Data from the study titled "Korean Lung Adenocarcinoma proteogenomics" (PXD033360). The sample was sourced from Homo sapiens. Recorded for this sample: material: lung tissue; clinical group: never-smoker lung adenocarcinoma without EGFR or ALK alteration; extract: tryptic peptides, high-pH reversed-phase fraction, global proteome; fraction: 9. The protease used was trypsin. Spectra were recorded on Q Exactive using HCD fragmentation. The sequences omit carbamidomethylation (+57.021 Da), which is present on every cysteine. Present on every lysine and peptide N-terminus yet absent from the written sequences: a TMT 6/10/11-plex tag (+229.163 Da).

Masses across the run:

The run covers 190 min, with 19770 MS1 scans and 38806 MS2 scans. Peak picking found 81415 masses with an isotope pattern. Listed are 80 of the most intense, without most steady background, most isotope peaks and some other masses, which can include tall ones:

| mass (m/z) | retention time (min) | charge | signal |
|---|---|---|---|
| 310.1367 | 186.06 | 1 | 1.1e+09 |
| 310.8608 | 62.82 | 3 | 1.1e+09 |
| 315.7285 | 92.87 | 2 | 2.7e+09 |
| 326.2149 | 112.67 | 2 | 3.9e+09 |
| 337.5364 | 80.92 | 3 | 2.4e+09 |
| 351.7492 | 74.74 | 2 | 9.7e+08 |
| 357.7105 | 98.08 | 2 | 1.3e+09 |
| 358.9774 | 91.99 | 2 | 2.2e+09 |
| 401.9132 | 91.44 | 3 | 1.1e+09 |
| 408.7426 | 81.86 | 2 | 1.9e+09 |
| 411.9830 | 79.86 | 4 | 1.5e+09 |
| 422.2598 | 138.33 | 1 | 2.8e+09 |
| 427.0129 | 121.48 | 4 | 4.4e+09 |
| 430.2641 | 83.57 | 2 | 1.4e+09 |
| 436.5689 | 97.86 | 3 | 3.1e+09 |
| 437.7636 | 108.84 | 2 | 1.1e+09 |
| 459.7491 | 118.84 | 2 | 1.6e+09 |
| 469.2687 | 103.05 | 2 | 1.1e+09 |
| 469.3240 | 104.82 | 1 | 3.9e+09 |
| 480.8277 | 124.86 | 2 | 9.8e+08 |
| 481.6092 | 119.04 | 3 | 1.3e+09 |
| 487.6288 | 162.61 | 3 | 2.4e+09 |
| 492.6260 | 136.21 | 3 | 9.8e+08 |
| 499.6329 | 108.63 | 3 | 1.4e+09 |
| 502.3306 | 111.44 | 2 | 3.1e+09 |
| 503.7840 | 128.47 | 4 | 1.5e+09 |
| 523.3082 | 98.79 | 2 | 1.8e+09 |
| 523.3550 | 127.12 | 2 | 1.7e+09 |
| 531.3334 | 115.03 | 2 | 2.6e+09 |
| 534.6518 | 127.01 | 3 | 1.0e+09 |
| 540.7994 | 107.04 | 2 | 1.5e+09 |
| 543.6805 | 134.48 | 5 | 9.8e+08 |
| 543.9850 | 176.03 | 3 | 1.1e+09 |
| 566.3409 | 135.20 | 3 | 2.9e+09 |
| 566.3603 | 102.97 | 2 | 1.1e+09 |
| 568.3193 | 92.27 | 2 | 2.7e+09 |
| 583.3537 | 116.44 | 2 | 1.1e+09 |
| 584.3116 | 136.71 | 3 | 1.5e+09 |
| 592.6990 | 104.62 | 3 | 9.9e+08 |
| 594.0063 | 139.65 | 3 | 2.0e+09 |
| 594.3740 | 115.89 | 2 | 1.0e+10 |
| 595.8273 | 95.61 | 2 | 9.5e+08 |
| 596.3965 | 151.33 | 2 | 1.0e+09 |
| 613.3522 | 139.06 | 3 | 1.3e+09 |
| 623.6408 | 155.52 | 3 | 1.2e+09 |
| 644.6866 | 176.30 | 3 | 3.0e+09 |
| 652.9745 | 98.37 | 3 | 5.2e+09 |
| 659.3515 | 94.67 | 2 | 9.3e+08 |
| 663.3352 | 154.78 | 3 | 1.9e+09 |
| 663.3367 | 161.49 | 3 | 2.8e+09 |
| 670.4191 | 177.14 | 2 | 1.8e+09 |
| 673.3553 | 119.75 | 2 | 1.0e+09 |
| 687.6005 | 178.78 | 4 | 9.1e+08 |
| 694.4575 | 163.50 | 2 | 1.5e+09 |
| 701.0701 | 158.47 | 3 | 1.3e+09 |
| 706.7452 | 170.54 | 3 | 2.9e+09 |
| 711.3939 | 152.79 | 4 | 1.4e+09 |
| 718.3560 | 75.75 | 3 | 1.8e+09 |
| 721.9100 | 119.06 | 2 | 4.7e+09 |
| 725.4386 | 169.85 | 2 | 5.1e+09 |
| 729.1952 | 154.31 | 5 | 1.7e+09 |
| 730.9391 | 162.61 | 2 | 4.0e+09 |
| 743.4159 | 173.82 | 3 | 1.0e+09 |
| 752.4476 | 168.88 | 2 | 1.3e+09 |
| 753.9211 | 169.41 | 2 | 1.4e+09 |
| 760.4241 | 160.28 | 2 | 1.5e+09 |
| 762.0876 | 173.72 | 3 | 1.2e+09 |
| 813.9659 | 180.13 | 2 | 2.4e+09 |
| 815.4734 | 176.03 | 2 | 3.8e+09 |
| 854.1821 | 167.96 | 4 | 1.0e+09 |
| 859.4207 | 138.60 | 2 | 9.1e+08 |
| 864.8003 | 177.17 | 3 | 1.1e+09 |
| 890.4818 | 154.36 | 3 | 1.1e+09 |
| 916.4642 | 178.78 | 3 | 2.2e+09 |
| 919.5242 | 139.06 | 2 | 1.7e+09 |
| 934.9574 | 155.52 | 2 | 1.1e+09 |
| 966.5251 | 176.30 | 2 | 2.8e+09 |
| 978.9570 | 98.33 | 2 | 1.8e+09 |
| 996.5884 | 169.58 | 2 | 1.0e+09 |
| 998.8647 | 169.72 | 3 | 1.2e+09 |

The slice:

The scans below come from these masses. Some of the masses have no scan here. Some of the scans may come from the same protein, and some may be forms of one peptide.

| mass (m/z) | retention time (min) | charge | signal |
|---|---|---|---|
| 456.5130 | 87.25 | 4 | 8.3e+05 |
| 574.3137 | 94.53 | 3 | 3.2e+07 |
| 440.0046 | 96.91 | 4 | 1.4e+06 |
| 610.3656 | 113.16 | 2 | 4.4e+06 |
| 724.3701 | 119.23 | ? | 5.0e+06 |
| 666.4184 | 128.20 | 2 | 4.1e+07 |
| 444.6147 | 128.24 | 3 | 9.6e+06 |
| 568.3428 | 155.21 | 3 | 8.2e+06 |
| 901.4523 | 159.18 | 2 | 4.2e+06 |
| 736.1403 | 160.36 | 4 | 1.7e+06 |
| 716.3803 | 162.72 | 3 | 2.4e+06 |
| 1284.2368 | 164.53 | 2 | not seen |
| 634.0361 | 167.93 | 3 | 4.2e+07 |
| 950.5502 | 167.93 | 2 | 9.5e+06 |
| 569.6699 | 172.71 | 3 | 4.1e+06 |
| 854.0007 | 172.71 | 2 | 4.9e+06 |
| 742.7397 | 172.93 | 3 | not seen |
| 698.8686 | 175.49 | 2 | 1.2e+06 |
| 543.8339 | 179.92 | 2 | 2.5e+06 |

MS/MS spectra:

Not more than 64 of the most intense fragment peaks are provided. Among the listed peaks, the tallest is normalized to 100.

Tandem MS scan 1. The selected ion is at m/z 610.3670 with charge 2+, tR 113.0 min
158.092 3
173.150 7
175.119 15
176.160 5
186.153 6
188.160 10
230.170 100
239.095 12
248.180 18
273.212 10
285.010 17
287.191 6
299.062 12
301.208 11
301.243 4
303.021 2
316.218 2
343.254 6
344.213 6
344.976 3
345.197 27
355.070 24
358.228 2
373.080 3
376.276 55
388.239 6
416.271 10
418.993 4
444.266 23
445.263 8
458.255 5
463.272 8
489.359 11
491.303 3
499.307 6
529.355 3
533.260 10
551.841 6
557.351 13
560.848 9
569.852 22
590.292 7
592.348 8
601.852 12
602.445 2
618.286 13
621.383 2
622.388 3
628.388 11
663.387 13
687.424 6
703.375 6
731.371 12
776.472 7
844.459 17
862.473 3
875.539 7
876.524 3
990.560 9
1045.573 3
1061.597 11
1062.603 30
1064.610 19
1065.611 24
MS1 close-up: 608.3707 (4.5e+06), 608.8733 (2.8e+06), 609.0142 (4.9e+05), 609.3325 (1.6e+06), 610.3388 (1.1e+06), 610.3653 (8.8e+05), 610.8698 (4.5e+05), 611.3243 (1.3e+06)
Sequence: DVIATDK
P(correct): 99%
Peak identities:
376.276,y1
491.303,y2
592.348,y3
663.387,y4
776.472,y5
875.539,y6
345.197,b1
444.266,b2
557.351,b3
628.388,b4
844.459,b6
416.271,a2
529.355,a3
601.852,prec-NH3 2+
230.170,whole tag

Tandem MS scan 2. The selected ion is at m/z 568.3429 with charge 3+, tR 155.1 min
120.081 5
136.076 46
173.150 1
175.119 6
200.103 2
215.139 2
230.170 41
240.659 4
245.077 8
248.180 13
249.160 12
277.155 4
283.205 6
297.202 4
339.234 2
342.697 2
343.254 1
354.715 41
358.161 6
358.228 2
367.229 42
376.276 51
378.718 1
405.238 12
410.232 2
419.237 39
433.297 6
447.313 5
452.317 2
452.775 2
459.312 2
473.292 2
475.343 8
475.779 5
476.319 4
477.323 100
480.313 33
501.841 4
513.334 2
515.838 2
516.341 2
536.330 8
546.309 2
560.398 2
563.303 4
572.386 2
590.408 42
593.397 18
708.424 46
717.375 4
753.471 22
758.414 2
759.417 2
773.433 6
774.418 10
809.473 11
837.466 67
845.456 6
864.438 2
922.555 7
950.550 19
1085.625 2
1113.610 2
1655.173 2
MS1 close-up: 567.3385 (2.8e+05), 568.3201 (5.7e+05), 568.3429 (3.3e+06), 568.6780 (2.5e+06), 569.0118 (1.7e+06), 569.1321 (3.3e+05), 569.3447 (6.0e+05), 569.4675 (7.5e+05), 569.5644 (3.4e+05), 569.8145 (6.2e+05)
Sequence: HLLDELYITK
P(correct): 99%
Peak identities:
376.276,y1
477.323,y2
590.408,y3
753.471,y4
367.229,b1
480.313,b2
240.659,b2 2+
593.397,b3
297.202,b3 2+
708.424,b4
354.715,b4 2+
837.466,b5
419.237,b5 2+
950.550,b6
475.779,b6 2+
1113.610,b7
459.312,y2-H2O
410.232,b5-H2O 2+
339.234,a1
452.317,a2
809.473,a5
922.555,a6
1085.625,a7
215.139,IT internal
245.077,DE internal
249.160,LY-CO internal
277.155,LY internal
358.161,LDE internal
136.076,imm. Y
230.170,whole tag

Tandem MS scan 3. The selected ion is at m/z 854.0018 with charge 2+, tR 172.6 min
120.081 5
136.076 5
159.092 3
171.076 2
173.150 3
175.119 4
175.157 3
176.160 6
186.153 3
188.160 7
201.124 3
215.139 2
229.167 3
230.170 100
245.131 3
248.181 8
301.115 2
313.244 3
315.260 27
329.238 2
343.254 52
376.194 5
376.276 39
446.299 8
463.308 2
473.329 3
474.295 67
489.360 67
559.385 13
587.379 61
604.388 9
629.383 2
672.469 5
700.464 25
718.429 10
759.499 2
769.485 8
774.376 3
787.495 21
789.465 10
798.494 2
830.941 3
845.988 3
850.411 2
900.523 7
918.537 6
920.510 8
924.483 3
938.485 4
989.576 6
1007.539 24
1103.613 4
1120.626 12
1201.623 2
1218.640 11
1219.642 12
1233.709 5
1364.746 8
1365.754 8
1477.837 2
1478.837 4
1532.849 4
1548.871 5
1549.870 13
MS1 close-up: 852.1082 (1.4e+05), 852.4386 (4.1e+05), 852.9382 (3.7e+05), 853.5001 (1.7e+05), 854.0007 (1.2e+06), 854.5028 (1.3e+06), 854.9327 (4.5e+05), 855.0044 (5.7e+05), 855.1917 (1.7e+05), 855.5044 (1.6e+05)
Sequence: LMLISMANDLK
P(correct): 99%
Peak identities:
376.276,y1
489.360,y2
604.388,y3
718.429,y4
789.465,y5
920.510,y6
1007.539,y7
1120.626,y8
1233.709,y9
1364.746,y10
343.254,b1
474.295,b2
587.379,b3
700.464,b4
787.495,b5
918.537,b6
989.576,b7
1103.613,b8
1218.640,b9
769.485,b5-H2O
900.523,b6-H2O
1201.623,b9-NH3
315.260,a1
446.299,a2
559.385,a3
672.469,a4
759.499,a5
201.124,IS internal
245.131,ML internal
301.115,AND internal
230.170,whole tag
1219.642,b9 iso1
1365.754,y10 iso1

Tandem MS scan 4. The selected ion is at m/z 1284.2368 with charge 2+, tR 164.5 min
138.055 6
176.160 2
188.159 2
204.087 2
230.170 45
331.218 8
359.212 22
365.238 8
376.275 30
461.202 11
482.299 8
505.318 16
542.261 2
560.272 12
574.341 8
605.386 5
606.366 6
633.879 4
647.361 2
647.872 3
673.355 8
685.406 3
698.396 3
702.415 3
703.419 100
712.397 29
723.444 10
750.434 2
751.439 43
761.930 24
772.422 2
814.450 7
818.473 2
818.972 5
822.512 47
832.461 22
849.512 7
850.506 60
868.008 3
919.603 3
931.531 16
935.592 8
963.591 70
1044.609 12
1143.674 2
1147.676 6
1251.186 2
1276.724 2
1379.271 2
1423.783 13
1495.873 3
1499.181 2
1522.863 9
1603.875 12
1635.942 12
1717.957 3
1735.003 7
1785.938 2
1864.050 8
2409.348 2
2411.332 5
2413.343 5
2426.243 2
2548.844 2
Sequence: unassigned

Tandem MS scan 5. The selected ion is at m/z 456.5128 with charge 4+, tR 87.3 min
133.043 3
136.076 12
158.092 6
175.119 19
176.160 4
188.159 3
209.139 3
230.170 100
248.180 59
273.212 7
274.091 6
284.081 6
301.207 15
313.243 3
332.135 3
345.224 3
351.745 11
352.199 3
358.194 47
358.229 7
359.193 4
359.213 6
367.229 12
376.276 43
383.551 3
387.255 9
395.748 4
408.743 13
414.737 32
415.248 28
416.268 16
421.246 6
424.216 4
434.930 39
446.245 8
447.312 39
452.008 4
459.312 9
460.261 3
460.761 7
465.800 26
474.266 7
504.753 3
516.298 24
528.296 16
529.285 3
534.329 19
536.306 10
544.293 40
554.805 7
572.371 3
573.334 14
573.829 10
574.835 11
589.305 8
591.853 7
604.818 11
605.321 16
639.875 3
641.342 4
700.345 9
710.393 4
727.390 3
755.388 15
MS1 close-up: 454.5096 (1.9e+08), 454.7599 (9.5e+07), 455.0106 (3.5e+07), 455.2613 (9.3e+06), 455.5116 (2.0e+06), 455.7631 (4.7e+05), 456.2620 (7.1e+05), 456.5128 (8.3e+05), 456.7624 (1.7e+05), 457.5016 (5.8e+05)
Sequence: ANEPNHVELGRK isolated at M+1
P(correct): 99%
Peak identities:
376.276,y1
351.745,y4 2+
416.268,y5 2+
465.800,y6 2+
534.329,y7 2+
639.875,y9 2+
301.207,b1
415.248,b2
544.293,b3
641.342,b4
755.388,b5
572.371,y3-NH3
273.212,a1
387.255,a2
516.298,a3
727.390,a5
452.008,prec-NH3 4+
230.170,whole tag

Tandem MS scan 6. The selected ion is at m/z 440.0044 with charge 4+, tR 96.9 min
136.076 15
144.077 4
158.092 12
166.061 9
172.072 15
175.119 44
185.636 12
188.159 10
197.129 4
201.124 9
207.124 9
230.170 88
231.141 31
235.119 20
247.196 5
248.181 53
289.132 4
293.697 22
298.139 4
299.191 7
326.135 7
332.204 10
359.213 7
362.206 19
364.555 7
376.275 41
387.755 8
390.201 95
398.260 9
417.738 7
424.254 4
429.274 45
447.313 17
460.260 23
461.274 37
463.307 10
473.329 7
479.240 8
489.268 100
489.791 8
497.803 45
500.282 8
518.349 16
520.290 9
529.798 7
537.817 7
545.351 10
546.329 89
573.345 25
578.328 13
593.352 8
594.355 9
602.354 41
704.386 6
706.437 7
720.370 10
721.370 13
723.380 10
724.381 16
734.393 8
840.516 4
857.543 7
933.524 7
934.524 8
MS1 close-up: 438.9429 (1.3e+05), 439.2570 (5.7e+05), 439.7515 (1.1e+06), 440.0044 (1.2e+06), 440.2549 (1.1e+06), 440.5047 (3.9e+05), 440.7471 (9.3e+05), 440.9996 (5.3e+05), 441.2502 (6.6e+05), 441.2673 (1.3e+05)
Sequence: CVLPHM[Oxidation]IERK
P(correct): 99%
Peak identities:
376.275,y1
387.755,y4 2+
461.274,y5 2+
529.798,y6 2+
578.328,y7 2+
390.201,b1
489.268,b2
602.354,b3
857.543,y5-CH4SO
429.274,y5-CH4SO 2+
497.803,y6-CH4SO 2+
546.329,y7-CH4SO 2+
362.206,a1
230.170,whole tag

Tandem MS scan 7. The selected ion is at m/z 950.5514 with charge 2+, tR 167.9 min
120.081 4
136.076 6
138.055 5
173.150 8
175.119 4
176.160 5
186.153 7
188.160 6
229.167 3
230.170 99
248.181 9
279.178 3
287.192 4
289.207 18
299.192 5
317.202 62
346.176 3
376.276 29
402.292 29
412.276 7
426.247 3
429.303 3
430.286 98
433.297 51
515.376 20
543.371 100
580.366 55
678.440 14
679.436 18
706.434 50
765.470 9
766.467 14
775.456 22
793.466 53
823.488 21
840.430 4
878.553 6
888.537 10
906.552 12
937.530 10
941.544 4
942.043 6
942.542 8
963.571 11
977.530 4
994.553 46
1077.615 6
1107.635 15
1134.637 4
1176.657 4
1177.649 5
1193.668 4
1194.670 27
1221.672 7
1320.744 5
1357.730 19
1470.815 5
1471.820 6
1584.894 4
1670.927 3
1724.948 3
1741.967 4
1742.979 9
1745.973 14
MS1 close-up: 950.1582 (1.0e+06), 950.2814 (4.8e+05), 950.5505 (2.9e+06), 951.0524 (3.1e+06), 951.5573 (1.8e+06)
Sequence: SLLYSIGNGSVFGK
P(correct): 99%
Peak identities:
376.276,y1
433.297,y2
580.366,y3
679.436,y4
766.467,y5
823.488,y6
937.530,y7
994.553,y8
1107.635,y9
1194.670,y10
1357.730,y11
1470.815,y12
317.202,b1
430.286,b2
543.371,b3
706.434,b4
793.466,b5
906.552,b6
963.571,b7
1077.615,b8
1134.637,b9
1221.672,b10
1320.744,b11
977.530,y8-NH3
1176.657,y10-H2O
1177.649,y10-NH3
412.276,b2-H2O
775.456,b5-H2O
888.537,b6-H2O
289.207,a1
402.292,a2
515.376,a3
678.440,a4
765.470,a5
878.553,a6
1193.668,a10
941.544,prec-H2O 2+
942.043,prec-NH3 2+
120.081,imm. F
136.076,imm. Y
230.170,whole tag
942.542,prec-NH3 2+ iso1
1471.820,y12 iso1

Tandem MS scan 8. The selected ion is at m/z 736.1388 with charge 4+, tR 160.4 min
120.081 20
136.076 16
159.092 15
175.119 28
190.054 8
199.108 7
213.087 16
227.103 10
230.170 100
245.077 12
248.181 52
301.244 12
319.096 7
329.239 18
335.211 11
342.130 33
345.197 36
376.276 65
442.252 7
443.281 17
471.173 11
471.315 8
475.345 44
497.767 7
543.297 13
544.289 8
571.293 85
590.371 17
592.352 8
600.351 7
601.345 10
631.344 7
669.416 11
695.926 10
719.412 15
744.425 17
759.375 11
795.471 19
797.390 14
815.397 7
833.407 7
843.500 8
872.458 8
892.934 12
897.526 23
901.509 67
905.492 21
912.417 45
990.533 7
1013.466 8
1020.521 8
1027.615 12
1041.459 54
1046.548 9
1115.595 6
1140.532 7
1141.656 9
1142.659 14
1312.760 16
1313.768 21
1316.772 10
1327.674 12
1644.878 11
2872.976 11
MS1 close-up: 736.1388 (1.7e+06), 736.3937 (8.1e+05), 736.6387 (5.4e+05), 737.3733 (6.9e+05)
Sequence: DPEPEDEVPDVKLDWEDVK
P(correct): 99%
Peak identities:
376.276,y1
475.345,y2
590.371,y3
719.412,y4
905.492,y5
1020.521,y6
795.471,y9 2+
901.509,y11 2+
601.345,y11 3+
345.197,b1
442.252,b2
571.293,b3
797.390,b5
912.417,b6
1041.459,b7
1140.532,b8
1115.595,y7-H2O
543.297,a3
1013.466,a7
199.108,PE-CO internal
213.087,PD internal
227.103,PE internal
245.077,ED internal
342.130,PED internal
471.173,EPED internal
669.416,PDVK internal
897.526,PDVKLD internal
159.092,imm. W
230.170,whole tag

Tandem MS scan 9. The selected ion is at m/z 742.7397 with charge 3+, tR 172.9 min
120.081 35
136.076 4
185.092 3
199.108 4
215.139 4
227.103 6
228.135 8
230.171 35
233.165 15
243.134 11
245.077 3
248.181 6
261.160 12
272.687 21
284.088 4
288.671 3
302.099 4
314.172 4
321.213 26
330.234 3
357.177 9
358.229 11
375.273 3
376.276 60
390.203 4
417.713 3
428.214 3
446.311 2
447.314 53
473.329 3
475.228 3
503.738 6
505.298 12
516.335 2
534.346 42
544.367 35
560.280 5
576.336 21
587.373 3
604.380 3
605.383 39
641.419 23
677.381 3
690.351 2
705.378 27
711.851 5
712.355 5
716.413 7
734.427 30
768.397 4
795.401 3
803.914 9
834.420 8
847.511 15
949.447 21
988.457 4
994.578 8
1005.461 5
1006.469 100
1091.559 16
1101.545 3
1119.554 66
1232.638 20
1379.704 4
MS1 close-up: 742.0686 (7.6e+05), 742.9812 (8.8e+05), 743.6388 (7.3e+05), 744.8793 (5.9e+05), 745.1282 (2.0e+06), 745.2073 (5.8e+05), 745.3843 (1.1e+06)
Sequence: QFAEEN[Deamidated]GLLFLEASAK
P(correct): 99%
Peak identities:
376.276,y1
447.314,y2
534.346,y3
605.383,y4
734.427,y5
847.511,y6
994.578,y7
358.229,b1
505.298,b2
576.336,b3
705.378,b4
834.420,b5
949.447,b6
1006.469,b7
1119.554,b8
1232.638,b9
1379.704,b10
516.335,y3-H2O
587.373,y4-H2O
716.413,y5-H2O
988.457,b7-H2O
1101.545,b8-H2O
330.234,a1
677.381,a4
1091.559,a8
215.139,LE-CO internal
233.165,LF-CO internal
243.134,LE internal
245.077,EN[Deamidated] internal
261.160,LF internal
284.088,EN[Deamidated]G-H2O internal
302.099,EN[Deamidated]G internal
314.172,LEA internal
390.203,FLE internal
120.081,imm. F
230.171,whole tag

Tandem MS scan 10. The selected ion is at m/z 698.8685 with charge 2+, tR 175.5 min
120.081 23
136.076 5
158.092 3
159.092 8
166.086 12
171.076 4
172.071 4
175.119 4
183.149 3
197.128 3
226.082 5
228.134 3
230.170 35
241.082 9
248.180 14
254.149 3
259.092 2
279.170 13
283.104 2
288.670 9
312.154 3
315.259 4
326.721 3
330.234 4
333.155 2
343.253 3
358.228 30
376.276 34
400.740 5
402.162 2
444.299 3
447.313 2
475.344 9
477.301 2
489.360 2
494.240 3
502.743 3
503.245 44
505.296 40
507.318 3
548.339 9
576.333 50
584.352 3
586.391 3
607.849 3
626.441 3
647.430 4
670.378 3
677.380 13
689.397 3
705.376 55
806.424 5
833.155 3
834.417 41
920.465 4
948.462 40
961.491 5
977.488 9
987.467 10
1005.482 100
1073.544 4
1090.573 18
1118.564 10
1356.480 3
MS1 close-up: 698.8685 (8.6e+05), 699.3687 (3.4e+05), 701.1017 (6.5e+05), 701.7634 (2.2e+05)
Against scan 9, this peptide measures about 829.47 Da lighter. The peaks in common include scan 9's b1, b2, b3, b4 and b5.
Sequence: QFAEENGLLF
P(correct): 99%
Peak identities:
166.086,y1
279.170,y2
358.228,b1
505.296,b2
576.333,b3
705.376,b4
834.417,b5
948.462,b6
1005.482,b7
1118.564,b8
987.467,b7-H2O
330.234,a1
477.301,a2
548.339,a3
677.380,a4
806.424,a5
920.465,a6
977.488,a7
1090.573,a8
172.071,NG internal
241.082,EE-H2O internal
259.092,EE internal
120.081,imm. F
230.170,whole tag

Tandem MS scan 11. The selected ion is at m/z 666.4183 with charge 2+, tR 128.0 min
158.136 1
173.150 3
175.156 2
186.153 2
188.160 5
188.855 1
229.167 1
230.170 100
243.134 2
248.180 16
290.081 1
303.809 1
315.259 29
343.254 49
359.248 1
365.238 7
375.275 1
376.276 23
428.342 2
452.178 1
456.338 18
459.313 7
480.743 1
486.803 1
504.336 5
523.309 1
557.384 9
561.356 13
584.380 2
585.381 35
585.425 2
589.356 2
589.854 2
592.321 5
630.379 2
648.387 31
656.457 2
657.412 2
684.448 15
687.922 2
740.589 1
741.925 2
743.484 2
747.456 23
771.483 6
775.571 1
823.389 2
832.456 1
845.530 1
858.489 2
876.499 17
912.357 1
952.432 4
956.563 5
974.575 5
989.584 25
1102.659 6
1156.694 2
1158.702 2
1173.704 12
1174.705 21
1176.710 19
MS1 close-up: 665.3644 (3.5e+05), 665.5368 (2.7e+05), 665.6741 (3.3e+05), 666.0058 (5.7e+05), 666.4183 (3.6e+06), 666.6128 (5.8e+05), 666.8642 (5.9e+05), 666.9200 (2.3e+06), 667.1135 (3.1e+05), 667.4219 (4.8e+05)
Sequence: IIEVSGQK
P(correct): 99%
Peak identities:
376.276,y1
504.336,y2
561.356,y3
648.387,y4
747.456,y5
876.499,y6
989.584,y7
343.254,b1
456.338,b2
585.381,b3
684.448,b4
771.483,b5
956.563,b7
359.248,y1-NH3
630.379,y4-H2O
858.489,y6-H2O
315.259,a1
428.342,a2
557.384,a3
656.457,a4
743.484,a5
657.412,prec-H2O 2+
243.134,IE internal
230.170,whole tag

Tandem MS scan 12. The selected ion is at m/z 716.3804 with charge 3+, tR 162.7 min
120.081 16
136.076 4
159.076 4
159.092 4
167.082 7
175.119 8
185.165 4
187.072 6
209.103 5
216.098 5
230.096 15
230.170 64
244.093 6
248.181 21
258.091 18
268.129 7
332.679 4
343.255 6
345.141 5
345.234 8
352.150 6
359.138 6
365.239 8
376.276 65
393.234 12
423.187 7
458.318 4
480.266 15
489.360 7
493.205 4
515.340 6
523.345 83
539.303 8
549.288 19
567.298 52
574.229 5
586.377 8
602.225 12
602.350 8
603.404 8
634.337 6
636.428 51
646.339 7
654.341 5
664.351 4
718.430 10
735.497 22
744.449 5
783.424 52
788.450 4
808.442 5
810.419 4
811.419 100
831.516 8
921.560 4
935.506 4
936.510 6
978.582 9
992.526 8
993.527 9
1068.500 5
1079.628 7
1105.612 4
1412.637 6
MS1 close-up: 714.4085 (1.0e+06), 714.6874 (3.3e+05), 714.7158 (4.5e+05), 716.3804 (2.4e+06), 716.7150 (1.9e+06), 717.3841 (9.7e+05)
Sequence: YSSPFPCTGGEVIFK
P(correct): 99%
Peak identities:
376.276,y1
523.345,y2
636.428,y3
735.497,y4
921.560,y6
978.582,y7
1079.628,y8
393.234,b1
480.266,b2
567.298,b3
664.351,b4
811.419,b5
1068.500,b7
1412.637,b11
549.288,b3-H2O
646.339,b4-H2O
365.239,a1
539.303,a3
783.424,a5
159.076,TG internal
187.072,GE internal
216.098,TGG internal
230.096,PC-CO internal
244.093,GGE internal
258.091,PC internal
345.141,TGGE internal
359.138,PCT internal
602.225,PCTGGE internal
120.081,imm. F
136.076,imm. Y
230.170,whole tag

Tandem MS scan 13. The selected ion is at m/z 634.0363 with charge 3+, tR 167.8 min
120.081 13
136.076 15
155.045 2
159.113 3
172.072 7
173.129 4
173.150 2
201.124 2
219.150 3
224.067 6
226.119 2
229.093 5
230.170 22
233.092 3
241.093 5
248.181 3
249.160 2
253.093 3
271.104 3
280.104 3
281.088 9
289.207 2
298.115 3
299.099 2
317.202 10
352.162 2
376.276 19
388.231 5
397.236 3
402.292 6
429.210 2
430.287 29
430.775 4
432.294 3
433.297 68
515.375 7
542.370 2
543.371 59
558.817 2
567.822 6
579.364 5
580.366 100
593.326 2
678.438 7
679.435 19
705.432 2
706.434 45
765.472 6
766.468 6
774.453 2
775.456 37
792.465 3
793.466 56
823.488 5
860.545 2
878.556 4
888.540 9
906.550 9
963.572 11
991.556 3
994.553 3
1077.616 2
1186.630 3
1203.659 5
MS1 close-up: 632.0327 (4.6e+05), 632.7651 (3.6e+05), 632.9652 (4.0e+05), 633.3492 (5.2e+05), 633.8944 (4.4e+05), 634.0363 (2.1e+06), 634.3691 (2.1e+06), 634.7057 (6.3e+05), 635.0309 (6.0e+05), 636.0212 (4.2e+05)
The same neutral mass as scan 7, in a different charge state and at about the same time. Shared peaks include that scan's b8, y1, y2, y3, y4, y5, y6 and y8.
Sequence: SLLYSIGNGSVFGK
P(correct): 99%
Peak identities:
376.276,y1
433.297,y2
580.366,y3
679.435,y4
766.468,y5
823.488,y6
994.553,y8
317.202,b1
430.287,b2
543.371,b3
706.434,b4
793.466,b5
906.550,b6
963.572,b7
1077.616,b8
775.456,b5-H2O
888.540,b6-H2O
1203.659,b10-H2O
289.207,a1
402.292,a2
515.375,a3
678.438,a4
765.472,a5
878.556,a6
172.072,GN internal
173.129,SI-CO internal
201.124,SI internal
229.093,GNG internal
120.081,imm. F
136.076,imm. Y
230.170,whole tag

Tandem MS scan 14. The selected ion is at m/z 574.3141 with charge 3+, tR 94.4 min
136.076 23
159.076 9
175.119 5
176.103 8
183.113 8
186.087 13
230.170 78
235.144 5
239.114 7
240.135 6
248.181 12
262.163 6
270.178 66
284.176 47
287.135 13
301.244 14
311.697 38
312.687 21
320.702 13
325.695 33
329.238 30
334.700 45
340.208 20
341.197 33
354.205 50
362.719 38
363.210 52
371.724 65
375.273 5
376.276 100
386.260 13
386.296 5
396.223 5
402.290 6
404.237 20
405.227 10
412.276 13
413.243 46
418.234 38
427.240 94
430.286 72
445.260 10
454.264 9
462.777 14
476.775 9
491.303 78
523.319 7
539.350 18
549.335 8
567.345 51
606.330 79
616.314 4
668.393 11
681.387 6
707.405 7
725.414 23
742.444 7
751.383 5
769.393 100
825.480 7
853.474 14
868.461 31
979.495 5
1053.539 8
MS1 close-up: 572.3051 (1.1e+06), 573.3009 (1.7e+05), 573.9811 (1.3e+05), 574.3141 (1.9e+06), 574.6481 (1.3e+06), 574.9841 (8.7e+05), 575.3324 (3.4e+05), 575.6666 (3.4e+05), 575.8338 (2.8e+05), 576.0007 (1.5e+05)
Sequence: VTHTGQVYDDK
P(correct): 99%
Peak identities:
376.276,y1
491.303,y2
606.330,y3
769.393,y4
868.461,y5
1053.539,y7
329.238,b1
430.286,b2
567.345,b3
284.176,b3 2+
668.393,b4
334.700,b4 2+
725.414,b5
363.210,b5 2+
853.474,b6
427.240,b6 2+
476.775,b7 2+
751.383,y4-H2O
979.495,y6-NH3
412.276,b2-H2O
549.335,b3-H2O
325.695,b4-H2O 2+
707.405,b5-H2O
354.205,b5-H2O 2+
418.234,b6-H2O 2+
301.244,a1
402.290,a2
539.350,a3
825.480,a6
159.076,TG internal
186.087,GQ internal
239.114,TH internal
287.135,TGQ internal
136.076,imm. Y
230.170,whole tag

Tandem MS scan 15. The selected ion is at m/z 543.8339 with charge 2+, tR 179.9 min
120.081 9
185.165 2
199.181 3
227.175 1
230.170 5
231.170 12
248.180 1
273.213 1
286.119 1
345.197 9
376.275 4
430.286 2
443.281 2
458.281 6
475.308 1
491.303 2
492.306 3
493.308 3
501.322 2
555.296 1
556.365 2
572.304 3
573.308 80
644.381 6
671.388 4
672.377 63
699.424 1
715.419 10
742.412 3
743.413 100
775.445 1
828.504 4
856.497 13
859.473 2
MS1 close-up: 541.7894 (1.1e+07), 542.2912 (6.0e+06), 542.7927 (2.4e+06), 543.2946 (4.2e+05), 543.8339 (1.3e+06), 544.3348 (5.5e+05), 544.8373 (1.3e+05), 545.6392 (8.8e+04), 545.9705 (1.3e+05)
Sequence: DLDVAILV
P(correct): 99%
Peak identities:
231.170,y2
345.197,b1
458.281,b2
573.308,b3
672.377,b4
743.413,b5
856.497,b6
555.296,b3-H2O
430.286,a2
644.381,a4
715.419,a5
828.504,a6
199.181,IL-CO internal
227.175,IL internal
230.170,whole tag

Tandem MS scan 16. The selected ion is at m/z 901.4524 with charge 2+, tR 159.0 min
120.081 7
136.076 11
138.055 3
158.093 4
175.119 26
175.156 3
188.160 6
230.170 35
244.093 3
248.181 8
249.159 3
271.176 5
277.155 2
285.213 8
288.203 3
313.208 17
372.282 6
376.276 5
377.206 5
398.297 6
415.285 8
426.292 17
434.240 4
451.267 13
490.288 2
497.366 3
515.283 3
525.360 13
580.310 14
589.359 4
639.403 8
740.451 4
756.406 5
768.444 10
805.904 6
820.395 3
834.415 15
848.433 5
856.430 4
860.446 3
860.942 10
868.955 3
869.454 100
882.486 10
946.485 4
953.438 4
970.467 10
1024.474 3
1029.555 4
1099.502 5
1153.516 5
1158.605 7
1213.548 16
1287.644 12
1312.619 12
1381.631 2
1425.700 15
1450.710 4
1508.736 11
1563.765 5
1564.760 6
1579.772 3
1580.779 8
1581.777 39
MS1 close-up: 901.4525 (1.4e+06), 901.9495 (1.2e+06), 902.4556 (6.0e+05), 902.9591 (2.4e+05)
Sequence: M[Oxidation]LVNENFEEYLR
P(correct): 99%
Peak identities:
175.119,y1
288.203,y2
451.267,y3
580.310,y4
970.467,y7
1099.502,y8
1213.548,y9
1312.619,y10
1425.700,y11
377.206,b1
490.288,b2
589.359,b3
946.485,b6
158.093,y1-NH3
271.176,y2-NH3
434.240,y3-NH3
953.438,y7-NH3
426.292,b2-CH4SO
525.360,b3-CH4SO
639.403,b4-CH4SO
768.444,b5-CH4SO
882.486,b6-CH4SO
1029.555,b7-CH4SO
1158.605,b8-CH4SO
1287.644,b9-CH4SO
1450.710,b10-CH4SO
869.454,prec-CH4SO 2+
120.081,imm. F
136.076,imm. Y
230.170,whole tag

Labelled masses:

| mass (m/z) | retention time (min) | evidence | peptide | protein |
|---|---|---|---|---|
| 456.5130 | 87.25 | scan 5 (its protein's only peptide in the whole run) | ANEPNHVELGRK isolated at M+1 | VPS18 (rests on one peptide) |
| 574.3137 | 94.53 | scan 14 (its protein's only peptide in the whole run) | VTHTGQVYDDK | NDUFS6 (rests on one peptide) |
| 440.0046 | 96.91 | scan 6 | CVLPHM[Oxidation]IERK | DHRS7 |
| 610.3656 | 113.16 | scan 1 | DVIATDK | MDH1 |
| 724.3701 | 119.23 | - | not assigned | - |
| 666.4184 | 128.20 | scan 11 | IIEVSGQK | RAB14 |
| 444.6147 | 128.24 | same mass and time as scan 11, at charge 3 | IIEVSGQK | RAB14 |
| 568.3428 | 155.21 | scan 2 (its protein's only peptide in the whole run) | HLLDELYITK | DDHD1 (rests on one peptide) |
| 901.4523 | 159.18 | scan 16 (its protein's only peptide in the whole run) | M[Oxidation]LVNENFEEYLR | RBP1 (rests on one peptide) |
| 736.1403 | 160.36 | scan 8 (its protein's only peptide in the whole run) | DPEPEDEVPDVKLDWEDVK | MRPS5 (rests on one peptide) |
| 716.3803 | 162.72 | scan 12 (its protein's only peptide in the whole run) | YSSPFPCTGGEVIFK | NTN4 (rests on one peptide) |
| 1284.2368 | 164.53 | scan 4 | not assigned | - |
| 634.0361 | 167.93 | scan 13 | SLLYSIGNGSVFGK | MDH1 |
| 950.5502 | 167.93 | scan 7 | SLLYSIGNGSVFGK | MDH1 |
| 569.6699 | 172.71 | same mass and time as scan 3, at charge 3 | LMLISMANDLK | DHRS7 |
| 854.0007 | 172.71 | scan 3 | LMLISMANDLK | DHRS7 |
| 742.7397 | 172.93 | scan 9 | QFAEEN[Deamidated]GLLFLEASAK | RAB14 |
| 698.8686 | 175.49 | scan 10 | QFAEENGLLF | RAB14 |
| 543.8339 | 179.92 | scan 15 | DLDVAILV | MDH1 |

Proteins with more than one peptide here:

- Scans 1, 7, 13 and 15: 3 peptides of Malate dehydrogenase, cytoplasmic (MDH1, P40925). These scans cover residues 19-32, 67-73 and 80-87 of its 334 residues.
- Scans 3 and 6: 2 peptides of Dehydrogenase/reductase SDR family member 7 (DHRS7, Q9Y394). These scans cover residues 172-181 and 272-282 of its 339 residues.
- Scans 9, 10 and 11: 3 peptides of Ras-related protein Rab-14 (RAB14, P61106). These scans cover residues 52-59 and 141-156 of its 215 residues.